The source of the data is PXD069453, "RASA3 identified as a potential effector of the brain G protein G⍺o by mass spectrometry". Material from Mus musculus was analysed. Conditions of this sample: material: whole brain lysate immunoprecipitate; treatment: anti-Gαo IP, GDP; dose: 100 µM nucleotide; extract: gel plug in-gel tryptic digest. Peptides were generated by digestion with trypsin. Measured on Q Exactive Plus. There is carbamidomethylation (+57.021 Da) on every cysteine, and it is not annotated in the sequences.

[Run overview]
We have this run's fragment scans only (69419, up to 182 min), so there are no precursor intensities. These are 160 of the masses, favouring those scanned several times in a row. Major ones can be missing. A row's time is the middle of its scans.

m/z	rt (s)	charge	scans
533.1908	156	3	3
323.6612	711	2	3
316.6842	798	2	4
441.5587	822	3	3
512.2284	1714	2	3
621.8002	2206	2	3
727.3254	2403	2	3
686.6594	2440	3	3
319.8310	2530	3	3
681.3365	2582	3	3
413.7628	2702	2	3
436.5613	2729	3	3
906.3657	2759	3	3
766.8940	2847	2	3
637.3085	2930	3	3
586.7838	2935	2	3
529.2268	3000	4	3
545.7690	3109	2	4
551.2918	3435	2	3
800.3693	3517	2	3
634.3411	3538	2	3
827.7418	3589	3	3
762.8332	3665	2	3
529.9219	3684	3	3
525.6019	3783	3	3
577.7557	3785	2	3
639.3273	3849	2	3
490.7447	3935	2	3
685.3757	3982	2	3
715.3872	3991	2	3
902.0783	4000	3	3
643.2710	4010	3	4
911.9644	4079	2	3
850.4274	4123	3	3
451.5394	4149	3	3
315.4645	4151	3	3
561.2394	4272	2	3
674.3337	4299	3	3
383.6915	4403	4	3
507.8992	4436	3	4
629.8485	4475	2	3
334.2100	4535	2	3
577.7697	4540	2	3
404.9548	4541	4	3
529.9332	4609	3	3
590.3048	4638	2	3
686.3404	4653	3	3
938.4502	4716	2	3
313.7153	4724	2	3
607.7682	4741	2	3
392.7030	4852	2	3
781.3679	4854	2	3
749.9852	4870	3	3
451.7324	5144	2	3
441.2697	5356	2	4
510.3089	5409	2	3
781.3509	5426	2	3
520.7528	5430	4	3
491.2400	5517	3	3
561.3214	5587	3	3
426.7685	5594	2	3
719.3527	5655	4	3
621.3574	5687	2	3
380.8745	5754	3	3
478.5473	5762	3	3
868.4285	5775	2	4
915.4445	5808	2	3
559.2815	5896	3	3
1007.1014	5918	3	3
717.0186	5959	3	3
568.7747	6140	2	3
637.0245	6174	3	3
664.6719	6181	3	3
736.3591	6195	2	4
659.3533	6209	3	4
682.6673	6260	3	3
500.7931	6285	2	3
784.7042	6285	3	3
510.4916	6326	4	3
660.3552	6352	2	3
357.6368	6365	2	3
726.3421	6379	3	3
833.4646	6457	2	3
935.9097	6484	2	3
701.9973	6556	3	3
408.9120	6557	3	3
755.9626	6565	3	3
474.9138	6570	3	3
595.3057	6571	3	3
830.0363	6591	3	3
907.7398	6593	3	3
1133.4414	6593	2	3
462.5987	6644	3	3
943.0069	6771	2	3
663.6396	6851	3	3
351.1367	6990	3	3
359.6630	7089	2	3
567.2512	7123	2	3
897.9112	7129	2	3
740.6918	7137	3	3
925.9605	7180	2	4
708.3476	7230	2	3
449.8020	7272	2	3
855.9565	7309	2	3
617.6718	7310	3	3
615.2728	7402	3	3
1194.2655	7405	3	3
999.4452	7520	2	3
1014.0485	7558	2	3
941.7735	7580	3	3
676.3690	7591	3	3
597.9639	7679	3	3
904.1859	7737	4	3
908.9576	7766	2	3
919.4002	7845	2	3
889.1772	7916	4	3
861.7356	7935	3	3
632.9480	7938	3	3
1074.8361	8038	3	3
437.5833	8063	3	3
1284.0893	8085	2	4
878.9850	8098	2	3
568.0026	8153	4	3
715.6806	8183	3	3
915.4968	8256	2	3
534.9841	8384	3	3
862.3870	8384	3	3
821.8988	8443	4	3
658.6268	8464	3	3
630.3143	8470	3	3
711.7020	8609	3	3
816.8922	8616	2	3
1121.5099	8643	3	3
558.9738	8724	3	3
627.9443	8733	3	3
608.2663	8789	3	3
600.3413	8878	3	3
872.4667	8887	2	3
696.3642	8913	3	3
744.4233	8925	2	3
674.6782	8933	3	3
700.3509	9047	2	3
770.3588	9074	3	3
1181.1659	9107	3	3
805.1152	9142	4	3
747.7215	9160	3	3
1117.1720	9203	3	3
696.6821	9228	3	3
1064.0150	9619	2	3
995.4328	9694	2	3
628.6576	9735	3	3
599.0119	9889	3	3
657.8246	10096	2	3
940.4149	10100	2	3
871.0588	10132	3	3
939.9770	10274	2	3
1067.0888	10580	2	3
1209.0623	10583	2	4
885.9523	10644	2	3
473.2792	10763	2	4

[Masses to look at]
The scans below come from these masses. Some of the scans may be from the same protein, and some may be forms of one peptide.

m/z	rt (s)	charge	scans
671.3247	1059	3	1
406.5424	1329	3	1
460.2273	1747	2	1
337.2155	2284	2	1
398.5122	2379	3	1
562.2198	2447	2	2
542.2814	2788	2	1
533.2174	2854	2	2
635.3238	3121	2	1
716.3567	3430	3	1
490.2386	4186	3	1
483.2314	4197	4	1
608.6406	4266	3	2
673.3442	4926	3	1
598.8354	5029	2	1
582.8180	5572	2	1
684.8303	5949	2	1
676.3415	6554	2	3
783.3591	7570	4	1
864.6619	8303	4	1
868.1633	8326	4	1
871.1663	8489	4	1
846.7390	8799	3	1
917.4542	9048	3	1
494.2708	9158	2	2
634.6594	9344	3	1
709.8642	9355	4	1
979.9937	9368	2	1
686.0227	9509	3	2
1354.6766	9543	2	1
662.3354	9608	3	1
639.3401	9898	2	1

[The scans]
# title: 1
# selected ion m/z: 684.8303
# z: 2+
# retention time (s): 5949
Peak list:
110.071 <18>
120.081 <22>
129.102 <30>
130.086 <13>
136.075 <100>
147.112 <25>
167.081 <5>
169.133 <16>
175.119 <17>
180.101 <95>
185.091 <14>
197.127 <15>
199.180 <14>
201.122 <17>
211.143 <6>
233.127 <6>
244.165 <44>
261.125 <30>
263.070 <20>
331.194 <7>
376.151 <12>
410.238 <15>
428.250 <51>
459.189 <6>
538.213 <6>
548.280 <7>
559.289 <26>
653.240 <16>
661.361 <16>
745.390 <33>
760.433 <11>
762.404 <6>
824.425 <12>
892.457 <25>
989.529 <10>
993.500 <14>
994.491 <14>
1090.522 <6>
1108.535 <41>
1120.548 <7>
Top hit: IM[Oxidation]N[Deamidated]TFSVMPSPK
Chance of being right: 99%
Matched peaks: 147.11 y1, 244.17 y2, 331.19 y3, 428.25 y4, 559.29 y5, 745.39 y7, 892.46 y8, 993.50 y9, 1108.54 y10, 261.13 b2, 376.15 b3, 129.10 y1-H2O, 130.09 y1-NH3, 410.24 y4-H2O, 1090.52 y10-H2O, 197.13 b2-CH4SO, 459.19 b4-H2O, 167.08 int PS-H2O, 185.09 int PS, 263.07 int M[Oxidation]N[Deamidated], 120.08 F immonium

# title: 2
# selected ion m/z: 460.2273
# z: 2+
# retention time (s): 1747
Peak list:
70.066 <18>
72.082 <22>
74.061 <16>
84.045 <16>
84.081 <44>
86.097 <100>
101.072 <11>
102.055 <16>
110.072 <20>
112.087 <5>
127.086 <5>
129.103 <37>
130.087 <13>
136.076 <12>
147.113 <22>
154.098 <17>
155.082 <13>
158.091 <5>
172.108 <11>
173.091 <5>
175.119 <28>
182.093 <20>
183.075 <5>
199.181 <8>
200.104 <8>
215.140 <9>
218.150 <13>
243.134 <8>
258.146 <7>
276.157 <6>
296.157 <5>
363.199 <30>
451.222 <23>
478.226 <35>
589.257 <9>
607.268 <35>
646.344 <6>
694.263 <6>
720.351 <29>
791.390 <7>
Top hit: QALEDSTR
Chance of being right: 99%
Matched peaks: 175.12 y1, 363.20 y3, 478.23 y4, 607.27 y5, 720.35 y6, 791.39 y7, 200.10 b2, 158.09 y1-NH3, 589.26 y5-H2O, 182.09 b2-H2O, 183.08 b2-NH3, 296.16 b3-NH3, 101.07 a1, 172.11 a2, 451.22 prec-H2O++, 215.14 int LE-CO, 243.13 int LE, 74.06 T immonium, 84.05 E-H2O immonium, 86.10 L/I immonium, 102.06 E immonium, 112.09 R-NH3 immonium

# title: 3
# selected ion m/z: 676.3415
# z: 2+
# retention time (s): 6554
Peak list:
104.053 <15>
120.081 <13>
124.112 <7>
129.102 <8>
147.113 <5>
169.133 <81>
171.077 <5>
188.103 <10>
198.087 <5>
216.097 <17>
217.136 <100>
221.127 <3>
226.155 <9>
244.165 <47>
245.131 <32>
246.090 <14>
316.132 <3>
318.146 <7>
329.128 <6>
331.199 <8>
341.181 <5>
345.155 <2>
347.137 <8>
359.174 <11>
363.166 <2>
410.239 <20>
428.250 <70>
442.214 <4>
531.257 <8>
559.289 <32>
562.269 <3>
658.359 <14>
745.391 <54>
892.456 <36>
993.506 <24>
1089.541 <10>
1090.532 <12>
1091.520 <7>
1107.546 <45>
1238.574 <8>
Compared with scan 1, this peptide measures about 16.98 Da lighter. The peaks in common include scan 1's y1, y2, y3, y4, y5, y7, y8 and y9. Shifted by that mass: that scan's b3 to 359.17.
Top hit: IMNTFSVMPSPK
Chance of being right: 99%
Matched peaks: 147.11 y1, 244.17 y2, 331.20 y3, 428.25 y4, 559.29 y5, 658.36 y6, 745.39 y7, 892.46 y8, 993.51 y9, 1107.55 y10, 245.13 b2, 359.17 b3, 129.10 y1-H2O, 226.16 y2-H2O, 410.24 y4-H2O, 1089.54 y10-H2O, 442.21 b4-H2O, 217.14 a2, 188.10 int NT-CO, 198.09 int NT-H2O, 216.10 int NT, 246.09 int MN, 316.13 int MPS, 318.15 int SVM, 329.13 int MNT-H2O, 345.16 int NTF-H2O, 347.14 int MNT, 363.17 int NTF, 104.05 M immonium, 120.08 F immonium

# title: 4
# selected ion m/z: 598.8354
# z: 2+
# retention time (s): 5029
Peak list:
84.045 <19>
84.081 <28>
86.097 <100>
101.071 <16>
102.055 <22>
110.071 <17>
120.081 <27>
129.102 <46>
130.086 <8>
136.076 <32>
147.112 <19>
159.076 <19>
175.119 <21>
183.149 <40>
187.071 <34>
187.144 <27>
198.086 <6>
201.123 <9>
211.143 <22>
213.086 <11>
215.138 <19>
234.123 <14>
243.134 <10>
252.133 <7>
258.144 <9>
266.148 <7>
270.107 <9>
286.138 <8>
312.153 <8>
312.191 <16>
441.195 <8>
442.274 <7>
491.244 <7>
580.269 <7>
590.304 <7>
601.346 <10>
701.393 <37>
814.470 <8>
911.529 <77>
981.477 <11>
Top hit: unknown

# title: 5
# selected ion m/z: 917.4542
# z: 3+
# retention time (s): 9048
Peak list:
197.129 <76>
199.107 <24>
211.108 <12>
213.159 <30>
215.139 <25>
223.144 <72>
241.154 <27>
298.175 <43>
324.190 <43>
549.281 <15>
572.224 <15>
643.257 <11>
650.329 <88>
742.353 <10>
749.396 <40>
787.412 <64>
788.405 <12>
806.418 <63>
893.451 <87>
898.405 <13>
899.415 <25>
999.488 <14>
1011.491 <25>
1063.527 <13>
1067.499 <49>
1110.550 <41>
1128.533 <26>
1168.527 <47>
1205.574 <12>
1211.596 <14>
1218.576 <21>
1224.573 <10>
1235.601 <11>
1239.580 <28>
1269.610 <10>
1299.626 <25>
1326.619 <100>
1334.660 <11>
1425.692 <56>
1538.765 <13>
Top hit: [Delta:H(2)C(2)]-LTTPTYGDLNHLVSATM[Oxidation]SGVTTCLR
Chance of being right: 40%
Matched peaks: 549.28 y4, 650.33 y5, 749.40 y6, 806.42 y7, 893.45 y8, 241.15 b2, 1538.77 b14, 788.41 y7-H2O, 1235.60 y12-CH4SO, 223.14 b2-H2O, 324.19 b3-H2O, 1334.66 b12-H2O, 213.16 a2, 199.11 int TP

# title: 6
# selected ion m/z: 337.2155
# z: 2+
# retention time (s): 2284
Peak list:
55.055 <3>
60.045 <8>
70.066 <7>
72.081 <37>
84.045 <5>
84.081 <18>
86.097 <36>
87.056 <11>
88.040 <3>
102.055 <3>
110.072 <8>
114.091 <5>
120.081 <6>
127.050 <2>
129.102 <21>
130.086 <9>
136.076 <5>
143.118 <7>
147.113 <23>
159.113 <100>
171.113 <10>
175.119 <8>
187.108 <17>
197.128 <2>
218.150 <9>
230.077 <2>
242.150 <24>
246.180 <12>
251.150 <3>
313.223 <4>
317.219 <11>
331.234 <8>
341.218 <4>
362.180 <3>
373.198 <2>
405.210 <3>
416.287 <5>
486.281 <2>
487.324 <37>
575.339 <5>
Top hit: SVAVAVK
Chance of being right: 99%
Matched peaks: 147.11 y1, 246.18 y2, 317.22 y3, 416.29 y4, 487.32 y5, 187.11 b2, 129.10 y1-H2O, 130.09 y1-NH3, 60.05 a1, 159.11 a2, 143.12 int VA-CO, 171.11 int VA, 242.15 int AVA, 341.22 int VAVA, 72.08 V immonium, 84.08 K-NH3 immonium

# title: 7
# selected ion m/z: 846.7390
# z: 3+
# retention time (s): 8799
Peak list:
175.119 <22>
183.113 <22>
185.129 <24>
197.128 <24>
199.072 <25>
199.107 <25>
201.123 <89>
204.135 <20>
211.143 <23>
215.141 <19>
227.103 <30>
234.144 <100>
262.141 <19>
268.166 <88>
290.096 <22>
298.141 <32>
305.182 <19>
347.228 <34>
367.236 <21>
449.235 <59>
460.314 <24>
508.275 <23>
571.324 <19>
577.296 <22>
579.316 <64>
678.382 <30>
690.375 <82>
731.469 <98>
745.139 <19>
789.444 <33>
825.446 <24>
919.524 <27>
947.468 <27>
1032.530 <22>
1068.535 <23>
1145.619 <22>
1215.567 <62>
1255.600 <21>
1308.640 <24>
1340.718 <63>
Top hit: LSDSSTEFM[Oxidation]HEIIDQVLQGSTGK
Chance of being right: 90%
Matched peaks: 204.14 y2, 305.18 y3, 449.24 y5, 577.30 y6, 690.38 y7, 789.44 y8, 1032.53 y10, 1145.62 y11, 201.12 b2, 183.11 b2-H2O, 298.14 b3-H2O, 290.10 int SDS

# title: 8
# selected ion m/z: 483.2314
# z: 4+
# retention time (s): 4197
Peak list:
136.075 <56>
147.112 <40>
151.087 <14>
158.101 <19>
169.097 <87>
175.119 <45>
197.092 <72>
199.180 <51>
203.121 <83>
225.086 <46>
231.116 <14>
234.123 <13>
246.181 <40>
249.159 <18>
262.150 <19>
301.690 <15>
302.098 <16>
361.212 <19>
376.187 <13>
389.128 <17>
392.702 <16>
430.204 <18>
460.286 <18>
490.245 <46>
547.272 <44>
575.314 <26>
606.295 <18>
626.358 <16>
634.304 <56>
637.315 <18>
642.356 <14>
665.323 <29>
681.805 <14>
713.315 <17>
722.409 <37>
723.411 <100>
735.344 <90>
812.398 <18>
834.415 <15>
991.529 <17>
Top hit: VNGLPSPTHSAHCSFYR
Chance of being right: 60%
Matched peaks: 175.12 y1, 681.81 y11++, 197.09 b2-NH3, 136.08 Y immonium

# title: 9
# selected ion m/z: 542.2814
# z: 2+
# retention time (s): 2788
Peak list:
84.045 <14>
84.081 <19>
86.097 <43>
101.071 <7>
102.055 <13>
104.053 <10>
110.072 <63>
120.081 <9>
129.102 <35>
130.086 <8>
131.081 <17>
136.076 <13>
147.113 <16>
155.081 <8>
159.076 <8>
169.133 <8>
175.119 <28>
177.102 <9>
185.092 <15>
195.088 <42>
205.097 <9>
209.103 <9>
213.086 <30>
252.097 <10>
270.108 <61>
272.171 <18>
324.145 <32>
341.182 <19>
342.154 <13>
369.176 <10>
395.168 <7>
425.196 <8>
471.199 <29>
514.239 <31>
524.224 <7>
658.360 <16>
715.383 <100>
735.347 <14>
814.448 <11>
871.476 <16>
Top hit: DPGVGGAAAAAAR
Chance of being right: 90%
Matched peaks: 175.12 y1, 658.36 y8, 715.38 y9, 814.45 y10, 871.48 y11, 213.09 b2, 270.11 b3, 369.18 b4, 252.10 b3-H2O, 185.09 a2, 341.18 a4

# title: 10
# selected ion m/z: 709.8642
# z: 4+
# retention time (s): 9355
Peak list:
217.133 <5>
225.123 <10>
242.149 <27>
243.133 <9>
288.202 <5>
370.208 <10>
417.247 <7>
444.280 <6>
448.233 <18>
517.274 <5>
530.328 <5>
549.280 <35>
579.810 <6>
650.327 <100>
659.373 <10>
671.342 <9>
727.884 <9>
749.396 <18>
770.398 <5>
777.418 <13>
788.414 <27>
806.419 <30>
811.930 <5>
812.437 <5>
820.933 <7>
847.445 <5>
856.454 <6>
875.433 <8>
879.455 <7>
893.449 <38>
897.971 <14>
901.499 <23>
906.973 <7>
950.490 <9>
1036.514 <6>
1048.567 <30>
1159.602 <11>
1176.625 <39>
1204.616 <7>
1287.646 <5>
Top hit: KLTTPTYGDLNHLVSATMSGVTTCLR
Chance of being right: 99%
Matched peaks: 288.20 y2, 448.23 y3, 549.28 y4, 650.33 y5, 749.40 y6, 806.42 y7, 893.45 y8, 444.28 b4, 1204.62 b11, 671.34 b12++, 727.88 b13++, 777.42 b14++, 820.93 b15++, 856.45 b16++, 906.97 b17++, 875.43 y8-H2O, 788.41 b7-NH3, 811.93 b15-H2O++, 847.45 b16-H2O++, 897.97 b17-H2O++, 1176.63 a11, 812.44 b15-H2O++ 13C

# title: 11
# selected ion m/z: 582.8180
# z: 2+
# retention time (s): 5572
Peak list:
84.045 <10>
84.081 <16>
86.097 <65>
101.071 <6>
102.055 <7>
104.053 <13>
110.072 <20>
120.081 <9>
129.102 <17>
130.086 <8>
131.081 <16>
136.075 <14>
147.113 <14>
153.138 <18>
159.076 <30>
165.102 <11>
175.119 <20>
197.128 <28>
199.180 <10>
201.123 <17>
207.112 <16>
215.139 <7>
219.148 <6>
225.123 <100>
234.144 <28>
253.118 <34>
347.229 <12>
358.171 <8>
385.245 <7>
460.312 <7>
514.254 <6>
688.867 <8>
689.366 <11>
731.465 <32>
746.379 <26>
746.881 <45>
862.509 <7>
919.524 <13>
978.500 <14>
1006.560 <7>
Top hit: TGSGMGTLLISK
Chance of being right: 99%
Matched peaks: 147.11 y1, 234.14 y2, 347.23 y3, 460.31 y4, 731.47 y7, 862.51 y8, 919.52 y9, 1006.56 y10, 159.08 b2, 129.10 y1-H2O, 130.09 y1-NH3, 131.08 a2, 385.25 int GTLL, 84.08 K-NH3 immonium, 86.10 L/I immonium, 104.05 M immonium

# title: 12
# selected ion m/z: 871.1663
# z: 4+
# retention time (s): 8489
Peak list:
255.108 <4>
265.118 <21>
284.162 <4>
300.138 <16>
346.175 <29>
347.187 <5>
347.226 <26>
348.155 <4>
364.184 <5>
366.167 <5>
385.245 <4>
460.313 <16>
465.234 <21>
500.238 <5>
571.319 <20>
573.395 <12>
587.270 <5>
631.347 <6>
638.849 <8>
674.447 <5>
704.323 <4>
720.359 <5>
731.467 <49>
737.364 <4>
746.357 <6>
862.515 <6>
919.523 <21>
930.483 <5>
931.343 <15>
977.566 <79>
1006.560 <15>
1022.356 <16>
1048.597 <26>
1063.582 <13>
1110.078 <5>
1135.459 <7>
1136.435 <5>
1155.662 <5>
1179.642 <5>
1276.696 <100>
Top hit: [Delta:H(2)C(2)]-KESESCDCLQGFQLTHSLGGGTGSGMGTLLISK
Chance of being right: 40%
Matched peaks: 347.23 y3, 460.31 y4, 573.40 y5, 674.45 y6, 731.47 y7, 862.52 y8, 919.52 y9, 1006.56 y10, 1063.58 y11, 1110.08 y23++, 284.16 b2, 500.24 b4, 587.27 b5, 1022.36 b8, 1135.46 b9, 385.25 int GTLL

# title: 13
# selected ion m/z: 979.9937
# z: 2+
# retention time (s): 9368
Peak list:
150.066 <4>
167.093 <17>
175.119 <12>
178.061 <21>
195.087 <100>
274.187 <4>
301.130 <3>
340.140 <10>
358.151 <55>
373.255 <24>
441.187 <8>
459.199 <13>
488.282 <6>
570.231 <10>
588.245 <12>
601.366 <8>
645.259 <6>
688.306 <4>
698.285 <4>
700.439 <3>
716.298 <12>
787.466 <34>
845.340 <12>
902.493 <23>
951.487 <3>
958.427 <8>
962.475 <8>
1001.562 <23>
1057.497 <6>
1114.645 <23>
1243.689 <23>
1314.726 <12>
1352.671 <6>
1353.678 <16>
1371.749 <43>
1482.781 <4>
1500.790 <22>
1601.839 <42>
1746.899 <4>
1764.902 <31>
Top hit: GHYTEGAELVDSVLDVVR
Chance of being right: 99%
Matched peaks: 175.12 y1, 274.19 y2, 373.26 y3, 488.28 y4, 601.37 y5, 700.44 y6, 787.47 y7, 902.49 y8, 1001.56 y9, 1114.65 y10, 1243.69 y11, 1314.73 y12, 1371.75 y13, 1500.79 y14, 1601.84 y15, 1764.90 y16, 951.49 y17++, 195.09 b2, 358.15 b3, 459.20 b4, 588.25 b5, 645.26 b6, 716.30 b7, 845.34 b8, 958.43 b9, 1057.50 b10, 1482.78 y14-H2O, 1746.90 y16-H2O, 340.14 b3-H2O, 441.19 b4-H2O, 570.23 b5-H2O, 698.29 b7-H2O, 167.09 a2, 688.31 a7, 301.13 int HY

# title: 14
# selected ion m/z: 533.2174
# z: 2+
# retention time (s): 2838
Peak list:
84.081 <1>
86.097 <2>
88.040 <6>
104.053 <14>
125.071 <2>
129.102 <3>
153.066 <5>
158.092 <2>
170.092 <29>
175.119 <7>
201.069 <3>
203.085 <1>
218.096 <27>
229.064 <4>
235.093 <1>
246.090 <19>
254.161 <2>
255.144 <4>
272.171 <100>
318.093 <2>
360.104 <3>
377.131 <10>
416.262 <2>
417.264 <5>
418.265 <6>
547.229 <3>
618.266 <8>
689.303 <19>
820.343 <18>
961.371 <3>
Top hit: NMMAACDPR
Chance of being right: 99%
Matched peaks: 175.12 y1, 272.17 y2, 547.23 y4, 618.27 y5, 689.30 y6, 820.34 y7, 246.09 b2, 377.13 b3, 158.09 y1-NH3, 254.16 y2-H2O, 255.14 y2-NH3, 229.06 b2-NH3, 360.10 b3-NH3, 218.10 a2, 203.09 int MA, 88.04 D immonium, 104.05 M immonium

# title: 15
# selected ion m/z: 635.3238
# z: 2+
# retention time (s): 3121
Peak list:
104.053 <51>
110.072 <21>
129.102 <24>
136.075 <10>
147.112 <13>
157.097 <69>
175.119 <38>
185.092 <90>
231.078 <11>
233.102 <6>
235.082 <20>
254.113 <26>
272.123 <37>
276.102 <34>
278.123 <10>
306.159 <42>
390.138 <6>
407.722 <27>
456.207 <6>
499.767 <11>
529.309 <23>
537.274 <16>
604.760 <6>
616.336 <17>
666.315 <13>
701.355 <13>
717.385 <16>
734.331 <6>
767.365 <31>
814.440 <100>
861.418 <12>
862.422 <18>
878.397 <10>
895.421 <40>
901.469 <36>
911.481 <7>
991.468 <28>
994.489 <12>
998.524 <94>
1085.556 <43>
Top hit: SPSPSPTSPGSLR
Chance of being right: 99%
Matched peaks: 175.12 y1, 529.31 y5, 616.34 y6, 717.39 y7, 814.44 y8, 407.72 y8++, 901.47 y9, 998.52 y10, 499.77 y10++, 1085.56 y11, 185.09 b2, 272.12 b3, 456.21 b5, 895.42 b10, 254.11 b3-H2O, 157.10 a2

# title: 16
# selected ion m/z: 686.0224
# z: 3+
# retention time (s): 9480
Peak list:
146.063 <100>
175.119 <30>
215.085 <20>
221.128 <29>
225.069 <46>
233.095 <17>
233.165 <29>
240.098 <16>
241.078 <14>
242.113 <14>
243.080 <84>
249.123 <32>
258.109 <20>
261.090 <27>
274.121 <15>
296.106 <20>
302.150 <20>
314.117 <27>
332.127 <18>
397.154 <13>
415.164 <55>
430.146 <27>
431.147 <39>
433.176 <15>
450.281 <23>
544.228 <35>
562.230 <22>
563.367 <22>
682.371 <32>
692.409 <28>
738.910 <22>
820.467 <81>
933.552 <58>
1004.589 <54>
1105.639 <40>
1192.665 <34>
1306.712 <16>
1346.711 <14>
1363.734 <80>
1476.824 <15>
Top hit: [Delta:H(2)C(2)]-M[Oxidation]SATFIGNSTAIQELFKR
Chance of being right: 90%
Matched peaks: 175.12 y1, 450.28 y3, 563.37 y4, 692.41 y5, 820.47 y6, 933.55 y7, 1004.59 y8, 1105.64 y9, 1192.67 y10, 1306.71 y11, 1363.73 y12, 682.37 y12++, 1476.82 y13, 738.91 y13++, 261.09 b2, 332.13 b3, 433.18 b4, 1346.71 y12-NH3, 243.08 b2-H2O, 314.12 b3-H2O, 415.16 b4-H2O, 562.23 b5-H2O, 146.06 a1, 233.10 a2, 221.13 int TF-CO, 240.10 int QE-H2O, 249.12 int TF, 258.11 int QE

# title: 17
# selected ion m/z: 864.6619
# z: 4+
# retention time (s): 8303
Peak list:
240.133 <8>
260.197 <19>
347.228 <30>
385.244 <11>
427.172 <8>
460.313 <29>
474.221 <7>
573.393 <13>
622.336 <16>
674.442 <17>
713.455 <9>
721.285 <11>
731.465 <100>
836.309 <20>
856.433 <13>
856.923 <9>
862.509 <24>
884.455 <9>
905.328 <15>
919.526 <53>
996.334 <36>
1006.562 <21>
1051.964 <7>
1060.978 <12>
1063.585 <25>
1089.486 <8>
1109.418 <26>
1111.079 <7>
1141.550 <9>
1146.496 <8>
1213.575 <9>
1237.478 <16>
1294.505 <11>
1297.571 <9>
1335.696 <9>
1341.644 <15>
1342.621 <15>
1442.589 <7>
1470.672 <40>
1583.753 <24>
Compared with scan 11, the neutral mass is about 2291.00 Da heavier. Shared peaks include that scan's y3, y4, y7, y8, y9 and y10.
Top hit: KESESCDCLQGFQLTHSLGGGTGSGMGTLLISK
Chance of being right: 99%
Matched peaks: 347.23 y3, 460.31 y4, 573.39 y5, 674.44 y6, 731.47 y7, 862.51 y8, 919.53 y9, 1006.56 y10, 1063.59 y11, 1335.70 y15, 474.22 b4, 721.29 b6, 836.31 b7, 996.33 b8, 1109.42 b9, 1237.48 b10, 1294.51 b11, 1060.98 b18++, 1089.49 b19++, 1146.50 b21++, 1297.57 b25++, 713.46 y7-H2O, 240.13 b2-H2O, 1051.96 b18-H2O++, 385.24 int GTLL

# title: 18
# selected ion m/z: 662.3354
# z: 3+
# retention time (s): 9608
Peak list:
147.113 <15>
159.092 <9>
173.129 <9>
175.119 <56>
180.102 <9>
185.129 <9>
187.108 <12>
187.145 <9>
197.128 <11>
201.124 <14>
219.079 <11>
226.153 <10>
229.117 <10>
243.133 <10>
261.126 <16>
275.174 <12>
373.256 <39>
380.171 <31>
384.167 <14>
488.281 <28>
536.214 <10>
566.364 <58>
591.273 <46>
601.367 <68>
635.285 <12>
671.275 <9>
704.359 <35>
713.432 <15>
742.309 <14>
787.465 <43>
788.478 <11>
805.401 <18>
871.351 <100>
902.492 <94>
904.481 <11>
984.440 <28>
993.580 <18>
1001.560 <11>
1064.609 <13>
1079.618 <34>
Compared with scan 13, the neutral mass is about 26.01 Da heavier. Shared peaks include that scan's y1, y3, y4, y5, y7, y8 and y9. Shifted by that mass: that scan's b3 to 384.17, b6 to 671.28, b7 to 742.31, b8 to 871.35, b9 to 984.44.
Top hit: [Delta:H(2)C(2)]-GHYTEGAELVDSVLDVVR
Chance of being right: 80%
Matched peaks: 175.12 y1, 373.26 y3, 488.28 y4, 601.37 y5, 787.47 y7, 902.49 y8, 1001.56 y9, 384.17 b3, 671.28 b6, 742.31 b7, 871.35 b8, 984.44 b9, 187.11 int SV, 201.12 int LD-CO, 229.12 int LD, 243.13 int EL

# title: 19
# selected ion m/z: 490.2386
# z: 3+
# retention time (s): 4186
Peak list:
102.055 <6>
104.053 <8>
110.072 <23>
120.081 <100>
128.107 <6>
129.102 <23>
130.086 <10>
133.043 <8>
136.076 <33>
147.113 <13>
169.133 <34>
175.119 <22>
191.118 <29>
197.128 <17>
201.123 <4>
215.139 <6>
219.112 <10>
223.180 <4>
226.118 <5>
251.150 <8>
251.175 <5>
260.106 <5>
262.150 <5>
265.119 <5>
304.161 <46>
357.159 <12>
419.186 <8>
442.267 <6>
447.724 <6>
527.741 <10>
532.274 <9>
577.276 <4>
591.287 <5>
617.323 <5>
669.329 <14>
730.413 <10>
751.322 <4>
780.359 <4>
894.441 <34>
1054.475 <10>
Top hit: FAPVCPQHLDER
Chance of being right: 99%
Matched peaks: 175.12 y1, 304.16 y2, 419.19 y3, 532.27 y4, 669.33 y5, 894.44 y7, 447.72 y7++, 1054.48 y8, 527.74 y8++, 577.28 y9++, 219.11 b2, 780.36 y6-NH3, 191.12 a2, 169.13 int PV-CO, 197.13 int PV, 226.12 int PQ, 251.15 int HL, 260.11 int VC, 357.16 int PVC, 591.29 int PQHLD, 102.06 E immonium, 110.07 H immonium, 120.08 F immonium, 133.04 C(cam) immonium

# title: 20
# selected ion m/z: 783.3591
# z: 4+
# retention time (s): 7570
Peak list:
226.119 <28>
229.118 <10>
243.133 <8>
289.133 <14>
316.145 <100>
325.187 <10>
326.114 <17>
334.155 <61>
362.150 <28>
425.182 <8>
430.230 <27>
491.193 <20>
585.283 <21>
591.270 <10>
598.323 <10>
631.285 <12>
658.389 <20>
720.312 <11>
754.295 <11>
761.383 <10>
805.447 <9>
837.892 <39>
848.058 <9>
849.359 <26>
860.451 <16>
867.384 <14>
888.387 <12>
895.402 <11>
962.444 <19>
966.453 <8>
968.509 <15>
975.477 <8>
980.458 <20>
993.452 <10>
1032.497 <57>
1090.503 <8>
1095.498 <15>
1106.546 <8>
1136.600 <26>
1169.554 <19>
Top hit: [Formyl]-FWEVISDEHGIDPTGSYHGDSDLQLER
Chance of being right: 25%
Matched peaks: 658.39 y5, 860.45 y7, 975.48 y8, 1032.50 y9, 1169.55 y10, 585.28 y10++, 837.89 y15++, 895.40 y16++, 980.46 y18++, 362.15 b2, 491.19 b3, 334.16 a2, 229.12 int EV, 243.13 int LE

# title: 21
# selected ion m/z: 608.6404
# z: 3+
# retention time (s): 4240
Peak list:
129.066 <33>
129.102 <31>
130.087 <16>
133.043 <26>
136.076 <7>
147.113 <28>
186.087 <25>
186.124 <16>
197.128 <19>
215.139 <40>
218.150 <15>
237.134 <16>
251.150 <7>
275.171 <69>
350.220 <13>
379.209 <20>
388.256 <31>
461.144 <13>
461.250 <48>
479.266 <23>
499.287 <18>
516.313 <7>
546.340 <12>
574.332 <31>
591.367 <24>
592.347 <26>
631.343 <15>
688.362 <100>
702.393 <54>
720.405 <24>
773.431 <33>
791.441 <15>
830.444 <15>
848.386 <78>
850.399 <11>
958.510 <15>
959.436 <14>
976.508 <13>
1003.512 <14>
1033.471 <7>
Top hit: EIVHIQAGQCGN[Deamidated]QIGAK
Chance of being right: 50%
Runners-up: EIVHLQAGQCGN[Deamidated]QIGAK (confidence 50%)
These differ only by I and L, which have the same mass.
Matched peaks (best match): 147.11 y1, 218.15 y2, 275.17 y3, 388.26 y4, 516.31 y5, 631.34 y6, 688.36 y7, 848.39 y8, 1033.47 y10, 479.27 b4, 592.35 b5, 720.41 b6, 791.44 b7, 129.10 y1-H2O, 130.09 y1-NH3, 499.29 y5-NH3, 461.25 b4-H2O, 574.33 b5-H2O, 702.39 b6-H2O, 773.43 b7-H2O, 830.44 b8-H2O, 958.51 b9-H2O, 215.14 a2, 129.07 int AG, 186.09 int GQ, 237.13 int VH, 251.15 int HI, 350.22 int IVH, 379.21 int HIQ, 461.14 int QCGN[Deamidated], 133.04 C(cam) immonium

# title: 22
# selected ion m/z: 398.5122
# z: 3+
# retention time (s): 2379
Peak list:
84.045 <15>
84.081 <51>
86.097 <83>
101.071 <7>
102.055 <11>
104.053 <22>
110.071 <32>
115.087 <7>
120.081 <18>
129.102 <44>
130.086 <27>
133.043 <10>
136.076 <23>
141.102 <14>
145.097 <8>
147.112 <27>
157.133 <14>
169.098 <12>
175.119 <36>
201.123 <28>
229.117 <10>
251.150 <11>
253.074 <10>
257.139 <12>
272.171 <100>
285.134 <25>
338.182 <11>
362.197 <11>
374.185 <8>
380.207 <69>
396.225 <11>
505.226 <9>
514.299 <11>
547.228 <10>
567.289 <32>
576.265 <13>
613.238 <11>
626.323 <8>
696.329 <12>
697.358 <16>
Relative to scan 14, the neutral mass is about 128.09 Da heavier. Shared peaks include that scan's y1, y2 and y4. Moved by the same mass: scan 14's b2 to 374.19 (b3 here), b3 to 505.23 (b4 here).
Top hit: KNMMAACDPR
Chance of being right: 99%
Matched peaks: 175.12 y1, 272.17 y2, 547.23 y4, 374.19 b3, 505.23 b4, 576.27 b5, 84.08 K-NH3 immonium, 104.05 M immonium, 133.04 C(cam) immonium

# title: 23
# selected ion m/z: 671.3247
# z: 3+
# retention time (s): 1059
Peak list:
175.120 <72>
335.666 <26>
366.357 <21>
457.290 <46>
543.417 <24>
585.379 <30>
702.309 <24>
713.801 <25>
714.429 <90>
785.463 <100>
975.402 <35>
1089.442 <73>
Top hit: TRGEEEGSENHAEKPGKR at M+1
Chance of being right: 90%
Matched peaks: 175.12 y1, 457.29 y4, 585.38 y5, 714.43 y6, 785.46 y7, 702.31 b6, 975.40 b9, 1089.44 b10, 713.80 b13++

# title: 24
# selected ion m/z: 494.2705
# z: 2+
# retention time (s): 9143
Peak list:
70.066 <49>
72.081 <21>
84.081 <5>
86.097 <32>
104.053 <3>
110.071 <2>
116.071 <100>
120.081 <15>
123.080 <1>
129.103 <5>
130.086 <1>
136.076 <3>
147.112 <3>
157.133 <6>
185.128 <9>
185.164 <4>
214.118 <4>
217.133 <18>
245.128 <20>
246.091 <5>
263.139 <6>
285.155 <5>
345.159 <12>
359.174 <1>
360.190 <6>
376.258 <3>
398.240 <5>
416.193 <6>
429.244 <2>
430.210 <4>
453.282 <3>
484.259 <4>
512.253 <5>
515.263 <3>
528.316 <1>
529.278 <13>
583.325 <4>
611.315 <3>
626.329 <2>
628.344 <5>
Top hit: LAVNMVPFP
Chance of being right: 99%
Matched peaks: 116.07 y1, 263.14 y2, 360.19 y3, 185.13 b2, 398.24 b4, 529.28 b5, 628.34 b6, 245.13 y2-H2O, 512.25 b5-NH3, 611.32 b6-NH3, 157.13 a2, 214.12 int VN, 246.09 int NM, 285.16 int AVN, 345.16 int VNM, 416.19 int AVNM, 70.07 P immonium, 72.08 V immonium, 86.10 L/I immonium, 104.05 M immonium, 120.08 F immonium

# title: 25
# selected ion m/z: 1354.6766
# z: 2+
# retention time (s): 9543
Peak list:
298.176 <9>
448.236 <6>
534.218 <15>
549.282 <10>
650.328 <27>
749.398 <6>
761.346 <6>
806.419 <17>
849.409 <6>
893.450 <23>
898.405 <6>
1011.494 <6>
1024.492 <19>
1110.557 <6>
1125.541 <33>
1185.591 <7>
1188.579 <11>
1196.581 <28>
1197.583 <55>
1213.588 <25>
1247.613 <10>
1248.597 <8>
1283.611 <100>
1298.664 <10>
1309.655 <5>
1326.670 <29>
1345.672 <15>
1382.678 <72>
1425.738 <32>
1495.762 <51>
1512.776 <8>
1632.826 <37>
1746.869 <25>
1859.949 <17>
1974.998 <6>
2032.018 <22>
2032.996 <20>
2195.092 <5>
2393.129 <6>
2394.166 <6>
Relative to scan 10, this peptide measures about 128.09 Da lighter. Recurring here: that scan's y3, y4, y5, y6, y7 and y8.
Top hit: LTTPTYGDLNHLVSATMSGVTTCLR
Chance of being right: 99%
Matched peaks: 448.24 y3, 549.28 y4, 650.33 y5, 749.40 y6, 806.42 y7, 893.45 y8, 1024.49 y9, 1125.54 y10, 1196.58 y11, 1283.61 y12, 1382.68 y13, 1495.76 y14, 1632.83 y15, 1746.87 y16, 1859.95 y17, 1975.00 y18, 2032.02 y19, 1247.61 y23++, 849.41 b8, 1213.59 b11, 1326.67 b12, 1425.74 b13, 1512.78 b14, 1188.58 y22-NH3++, 298.18 b3-H2O, 1309.66 b12-NH3, 1185.59 a11, 1345.67 prec-H2O++, 534.22 int PTYGD

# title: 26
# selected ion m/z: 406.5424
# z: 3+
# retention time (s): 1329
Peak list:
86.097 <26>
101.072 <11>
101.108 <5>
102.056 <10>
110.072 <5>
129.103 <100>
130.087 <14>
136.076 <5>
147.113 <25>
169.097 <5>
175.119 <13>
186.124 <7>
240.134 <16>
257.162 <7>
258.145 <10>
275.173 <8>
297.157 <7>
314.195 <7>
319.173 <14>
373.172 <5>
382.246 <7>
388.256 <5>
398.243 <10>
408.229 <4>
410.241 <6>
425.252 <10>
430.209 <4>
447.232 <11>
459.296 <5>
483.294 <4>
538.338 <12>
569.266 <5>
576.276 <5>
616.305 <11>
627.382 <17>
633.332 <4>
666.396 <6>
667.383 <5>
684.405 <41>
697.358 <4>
Top hit: IKESPSEQGSR
Chance of being right: 90%
Matched peaks: 175.12 y1, 319.17 y3, 447.23 y4, 576.28 y5, 430.21 y4-NH3, 86.10 L/I immonium, 101.07 Q immonium, 101.11 K immonium, 102.06 E immonium
Likely co-fragmented peptide: KGPAAIQK/2 at m/z 406.75, with 147.11 y1, 186.12 b2, 275.17 y2, 388.26 y3, 425.25 b5, 459.30 y4, 538.34 b6, 627.38 y6, 666.40 b7, 684.41 y7

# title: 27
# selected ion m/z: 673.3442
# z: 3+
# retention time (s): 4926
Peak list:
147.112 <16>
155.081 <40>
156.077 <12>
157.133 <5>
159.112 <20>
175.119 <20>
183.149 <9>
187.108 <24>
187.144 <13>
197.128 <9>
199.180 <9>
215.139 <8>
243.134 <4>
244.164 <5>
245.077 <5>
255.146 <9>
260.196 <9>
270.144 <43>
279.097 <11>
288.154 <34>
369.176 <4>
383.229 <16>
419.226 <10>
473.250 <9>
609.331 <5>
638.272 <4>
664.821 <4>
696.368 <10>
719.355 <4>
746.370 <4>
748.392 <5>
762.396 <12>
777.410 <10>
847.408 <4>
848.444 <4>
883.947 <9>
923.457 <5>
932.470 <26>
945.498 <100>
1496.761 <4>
Top hit: GPPPSSPGDHTLLANSTELK
Chance of being right: 90%
Matched peaks: 147.11 y1, 260.20 y2, 762.40 y7, 748.39 y14++, 883.95 y17++, 932.47 y18++, 155.08 b2, 369.18 int PPSS

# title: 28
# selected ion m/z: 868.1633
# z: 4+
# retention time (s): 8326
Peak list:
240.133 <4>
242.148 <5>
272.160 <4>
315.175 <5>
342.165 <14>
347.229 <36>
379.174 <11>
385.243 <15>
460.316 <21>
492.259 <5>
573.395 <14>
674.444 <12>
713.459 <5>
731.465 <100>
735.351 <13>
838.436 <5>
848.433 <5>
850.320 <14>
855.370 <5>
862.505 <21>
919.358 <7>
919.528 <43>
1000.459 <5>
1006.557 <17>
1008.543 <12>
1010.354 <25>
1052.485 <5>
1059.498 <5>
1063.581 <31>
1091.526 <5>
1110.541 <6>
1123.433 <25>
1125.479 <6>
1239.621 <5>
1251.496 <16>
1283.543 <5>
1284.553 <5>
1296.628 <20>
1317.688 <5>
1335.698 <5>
Top hit: K[Methyl]ESESCDCLQGFQLTHSLGGGTGSGMGTLLISK
Chance of being right: 20%
Runners-up: KE[Methyl]SESCDCLQGFQLTHSLGGGTGSGMGTLLISK (confidence 15%)
The site of the modification is ambiguous.
Matched peaks (best match): 347.23 y3, 460.32 y4, 573.40 y5, 674.44 y6, 731.47 y7, 862.51 y8, 919.53 y9, 1006.56 y10, 1063.58 y11, 1335.70 y15, 272.16 b2, 850.32 b7, 1010.35 b8, 1123.43 b9, 1251.50 b10, 713.46 y7-H2O, 1317.69 y15-H2O, 342.17 b3-NH3, 242.15 int LQ, 385.24 int GTLL

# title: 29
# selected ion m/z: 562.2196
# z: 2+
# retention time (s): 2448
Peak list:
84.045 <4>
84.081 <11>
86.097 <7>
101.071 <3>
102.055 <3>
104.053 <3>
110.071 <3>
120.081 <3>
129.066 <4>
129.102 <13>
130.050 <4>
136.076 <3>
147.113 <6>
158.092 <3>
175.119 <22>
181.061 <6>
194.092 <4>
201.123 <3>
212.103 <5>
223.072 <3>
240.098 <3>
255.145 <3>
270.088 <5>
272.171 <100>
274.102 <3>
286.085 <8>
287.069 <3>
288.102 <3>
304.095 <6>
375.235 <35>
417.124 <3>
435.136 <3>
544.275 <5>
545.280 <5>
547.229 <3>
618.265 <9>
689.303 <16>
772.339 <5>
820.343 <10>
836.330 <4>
Relative to scan 14, this peptide measures about 58.00 Da heavier. Shared peaks include that scan's y1, y2, y4, y5, y6 and y7. Moved by the same mass: that scan's b2 to 304.10, b3 to 435.14.
Top hit: [Acetyl]-NM[Oxidation]MAACDPR
Chance of being right: 85%
Matched peaks: 175.12 y1, 272.17 y2, 547.23 y4, 618.27 y5, 689.30 y6, 820.34 y7, 304.10 b2, 435.14 b3, 158.09 y1-NH3, 255.15 y2-NH3, 240.10 b2-CH4SO, 286.09 b2-H2O, 287.07 b2-NH3, 417.12 b3-H2O, 129.07 a1, 104.05 M immonium

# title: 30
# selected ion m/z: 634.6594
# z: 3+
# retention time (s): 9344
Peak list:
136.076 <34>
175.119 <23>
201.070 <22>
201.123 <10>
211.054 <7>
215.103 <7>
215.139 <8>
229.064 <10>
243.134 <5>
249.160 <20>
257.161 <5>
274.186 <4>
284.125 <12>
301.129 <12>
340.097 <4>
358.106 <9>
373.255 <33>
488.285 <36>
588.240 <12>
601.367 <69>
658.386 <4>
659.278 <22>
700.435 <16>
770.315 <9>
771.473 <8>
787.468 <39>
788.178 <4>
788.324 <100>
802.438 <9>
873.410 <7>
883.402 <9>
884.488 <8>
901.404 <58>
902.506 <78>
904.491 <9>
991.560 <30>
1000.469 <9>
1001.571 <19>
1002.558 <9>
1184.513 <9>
Compared with scan 13, the neutral mass is about 57.02 Da lighter. The peaks in common include scan 13's y2, y3, y4, y5, y6, y7, y8 and y9. Moved by the same mass: that scan's b3 to 301.13 (b2 here), b6 to 588.24 (b5 here), b7 to 659.28 (b6 here), b8 to 788.32 (b7 here), b9 to 901.40 (b8 here).
Top hit: HYTEGAELVDSVLDVVR
Chance of being right: 99%
Matched peaks: 175.12 y1, 274.19 y2, 373.26 y3, 488.29 y4, 601.37 y5, 700.44 y6, 787.47 y7, 902.51 y8, 1001.57 y9, 301.13 b2, 588.24 b5, 659.28 b6, 788.32 b7, 901.40 b8, 1000.47 b9, 257.16 y2-NH3, 884.49 y8-H2O, 770.32 b7-H2O, 883.40 b8-H2O, 1184.51 b11-H2O, 873.41 a8, 215.10 int VD, 215.14 int EL-CO, 243.13 int EL, 136.08 Y immonium

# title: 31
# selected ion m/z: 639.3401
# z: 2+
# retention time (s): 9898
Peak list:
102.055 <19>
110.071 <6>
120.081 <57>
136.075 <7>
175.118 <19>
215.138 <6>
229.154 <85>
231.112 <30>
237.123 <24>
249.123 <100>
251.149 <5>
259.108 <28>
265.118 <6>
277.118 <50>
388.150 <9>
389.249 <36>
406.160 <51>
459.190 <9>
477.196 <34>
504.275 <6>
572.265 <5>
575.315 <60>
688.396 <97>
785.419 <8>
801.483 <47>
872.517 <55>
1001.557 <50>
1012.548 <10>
Top hit: [Acetyl]-SFEALLADLTR
Chance of being right: 75%
Matched peaks: 175.12 y1, 389.25 y3, 504.28 y4, 575.32 y5, 688.40 y6, 801.48 y7, 872.52 y8, 1001.56 y9, 277.12 b2, 406.16 b3, 477.20 b4, 259.11 b2-H2O, 388.15 b3-H2O, 459.19 b4-H2O, 572.27 b5-H2O, 102.06 a1, 249.12 a2, 215.14 int LT, 120.08 F immonium

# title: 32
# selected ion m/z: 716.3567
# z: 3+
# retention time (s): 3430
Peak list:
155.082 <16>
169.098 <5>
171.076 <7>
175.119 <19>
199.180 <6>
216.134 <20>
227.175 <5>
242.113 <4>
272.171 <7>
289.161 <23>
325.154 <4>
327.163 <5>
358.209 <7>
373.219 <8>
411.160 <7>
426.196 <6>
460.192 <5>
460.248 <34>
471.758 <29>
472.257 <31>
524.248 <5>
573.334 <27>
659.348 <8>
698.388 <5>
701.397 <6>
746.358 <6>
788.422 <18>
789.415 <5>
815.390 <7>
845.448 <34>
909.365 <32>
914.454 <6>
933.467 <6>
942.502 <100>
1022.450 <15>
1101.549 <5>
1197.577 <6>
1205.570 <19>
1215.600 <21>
Top hit: SKSPASTSSVN[Deamidated]GTPGSQLSTPR
Chance of being right: 90%
Matched peaks: 175.12 y1, 272.17 y2, 373.22 y3, 460.25 y4, 573.33 y5, 701.40 y6, 788.42 y7, 845.45 y8, 942.50 y9, 471.76 y9++, 1215.60 y12, 216.13 b2, 659.35 b7, 746.36 b8, 524.25 b11++, 1205.57 b13, 1197.58 y12-H2O, 815.39 b9-H2O, 914.45 b10-H2O, 155.08 int PG, 169.10 int PA, 242.11 int PGS, 472.26 y9++ 13C

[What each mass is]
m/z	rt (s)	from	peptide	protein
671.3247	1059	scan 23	TRGEEEGSENHAEKPGKR at M+1	Clmn
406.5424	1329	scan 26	IKESPSEQGSR	Clmn
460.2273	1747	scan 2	QALEDSTR	Clmn
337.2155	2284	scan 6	SVAVAVK	Clmn
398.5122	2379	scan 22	KNMMAACDPR	Tubb2a (or a close relative)
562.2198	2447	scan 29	[Acetyl]-NM[Oxidation]MAACDPR	Tubb2a (or a close relative)
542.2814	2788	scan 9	DPGVGGAAAAAAR	Nlgn4l
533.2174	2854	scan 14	NMMAACDPR	Tubb2a (or a close relative)
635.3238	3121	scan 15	SPSPSPTSPGSLR	Dclk1
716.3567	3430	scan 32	SKSPASTSSVN[Deamidated]GTPGSQLSTPR	Dclk1
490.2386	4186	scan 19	FAPVCPQHLDER	Nlgn4l
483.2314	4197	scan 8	VNGLPSPTHSAHCSFYR (uncertain)	Dclk1, if the peptide is right
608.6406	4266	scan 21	EIVHIQAGQCGN[Deamidated]QIGAK (I or L uncertain)	Tubb2a (or a close relative)
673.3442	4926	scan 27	GPPPSSPGDHTLLANSTELK	Clmn
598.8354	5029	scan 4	unknown	-
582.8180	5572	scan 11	TGSGMGTLLISK	Tubb2a (or a close relative)
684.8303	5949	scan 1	IM[Oxidation]N[Deamidated]TFSVMPSPK	Tubb2a (or a close relative)
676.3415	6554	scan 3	IMNTFSVMPSPK	Tubb2a (or a close relative)
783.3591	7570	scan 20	[Formyl]-FWEVISDEHGIDPTGSYHGDSDLQLER (only a guess)	Tubb2a (or a close relative), if the peptide is right
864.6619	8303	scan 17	KESESCDCLQGFQLTHSLGGGTGSGMGTLLISK	Tubb2a (or a close relative)
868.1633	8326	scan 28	K[Methyl]ESESCDCLQGFQLTHSLGGGTGSGMGTLLISK (only a guess)	Tubb2a (or a close relative), if the peptide is right
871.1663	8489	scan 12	[Delta:H(2)C(2)]-KESESCDCLQGFQLTHSLGGGTGSGMGTLLISK (only a guess)	Tubb2a (or a close relative), if the peptide is right
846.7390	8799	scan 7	LSDSSTEFM[Oxidation]HEIIDQVLQGSTGK	Clmn
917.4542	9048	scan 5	[Delta:H(2)C(2)]-LTTPTYGDLNHLVSATM[Oxidation]SGVTTCLR (only a guess)	Tubb2a (or a close relative), if the peptide is right
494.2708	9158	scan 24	LAVNMVPFP	Tubb2a (or a close relative)
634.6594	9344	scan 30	HYTEGAELVDSVLDVVR	Tubb2a (or a close relative)
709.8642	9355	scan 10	KLTTPTYGDLNHLVSATMSGVTTCLR	Tubb2a (or a close relative)
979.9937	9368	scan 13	GHYTEGAELVDSVLDVVR	Tubb2a (or a close relative)
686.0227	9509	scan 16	[Delta:H(2)C(2)]-M[Oxidation]SATFIGNSTAIQELFKR	Tubb2a (or a close relative)
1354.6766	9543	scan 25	LTTPTYGDLNHLVSATMSGVTTCLR	Tubb2a (or a close relative)
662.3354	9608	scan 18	[Delta:H(2)C(2)]-GHYTEGAELVDSVLDVVR (uncertain)	Tubb2a (or a close relative), if the peptide is right
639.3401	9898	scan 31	[Acetyl]-SFEALLADLTR (uncertain)	Dclk1, if the peptide is right

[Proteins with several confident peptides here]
- Scans 1, 3, 10, 11, 13, 14, 16, 17, 21, 22, 24, 25, 29 and 30: 12 peptides of Tubulin beta-2A chain (Tubb2a, Q7TMM9). These scans cover residues 3-19, 104-154, 163-174, 216-241, 253-261, 297-306 and 363-380 of its 445 residues. Each could also come from a close relative. Scans 5, 12, 18, 20 and 28 may belong here too.
- Scans 2, 6, 7, 23, 26 and 27: 6 peptides of Calmin (Clmn, Q8C5W0). These scans cover residues 178-184, 237-244, 314-324, 372-394, 532-551 and 600-617 of its 1052 residues.
- Scans 9 and 19: 2 peptides of Neuroligin 4-like (Nlgn4l, B0F2B4). These scans cover residues 89-100 and 162-174 of its 945 residues.
- Scans 15 and 32: 2 peptides of Serine/threonine-protein kinase DCLK1 (Dclk1, Q9JLM8). These scans cover residues 305-326 and 330-342 of its 756 residues. Scans 8 and 31 may belong here too.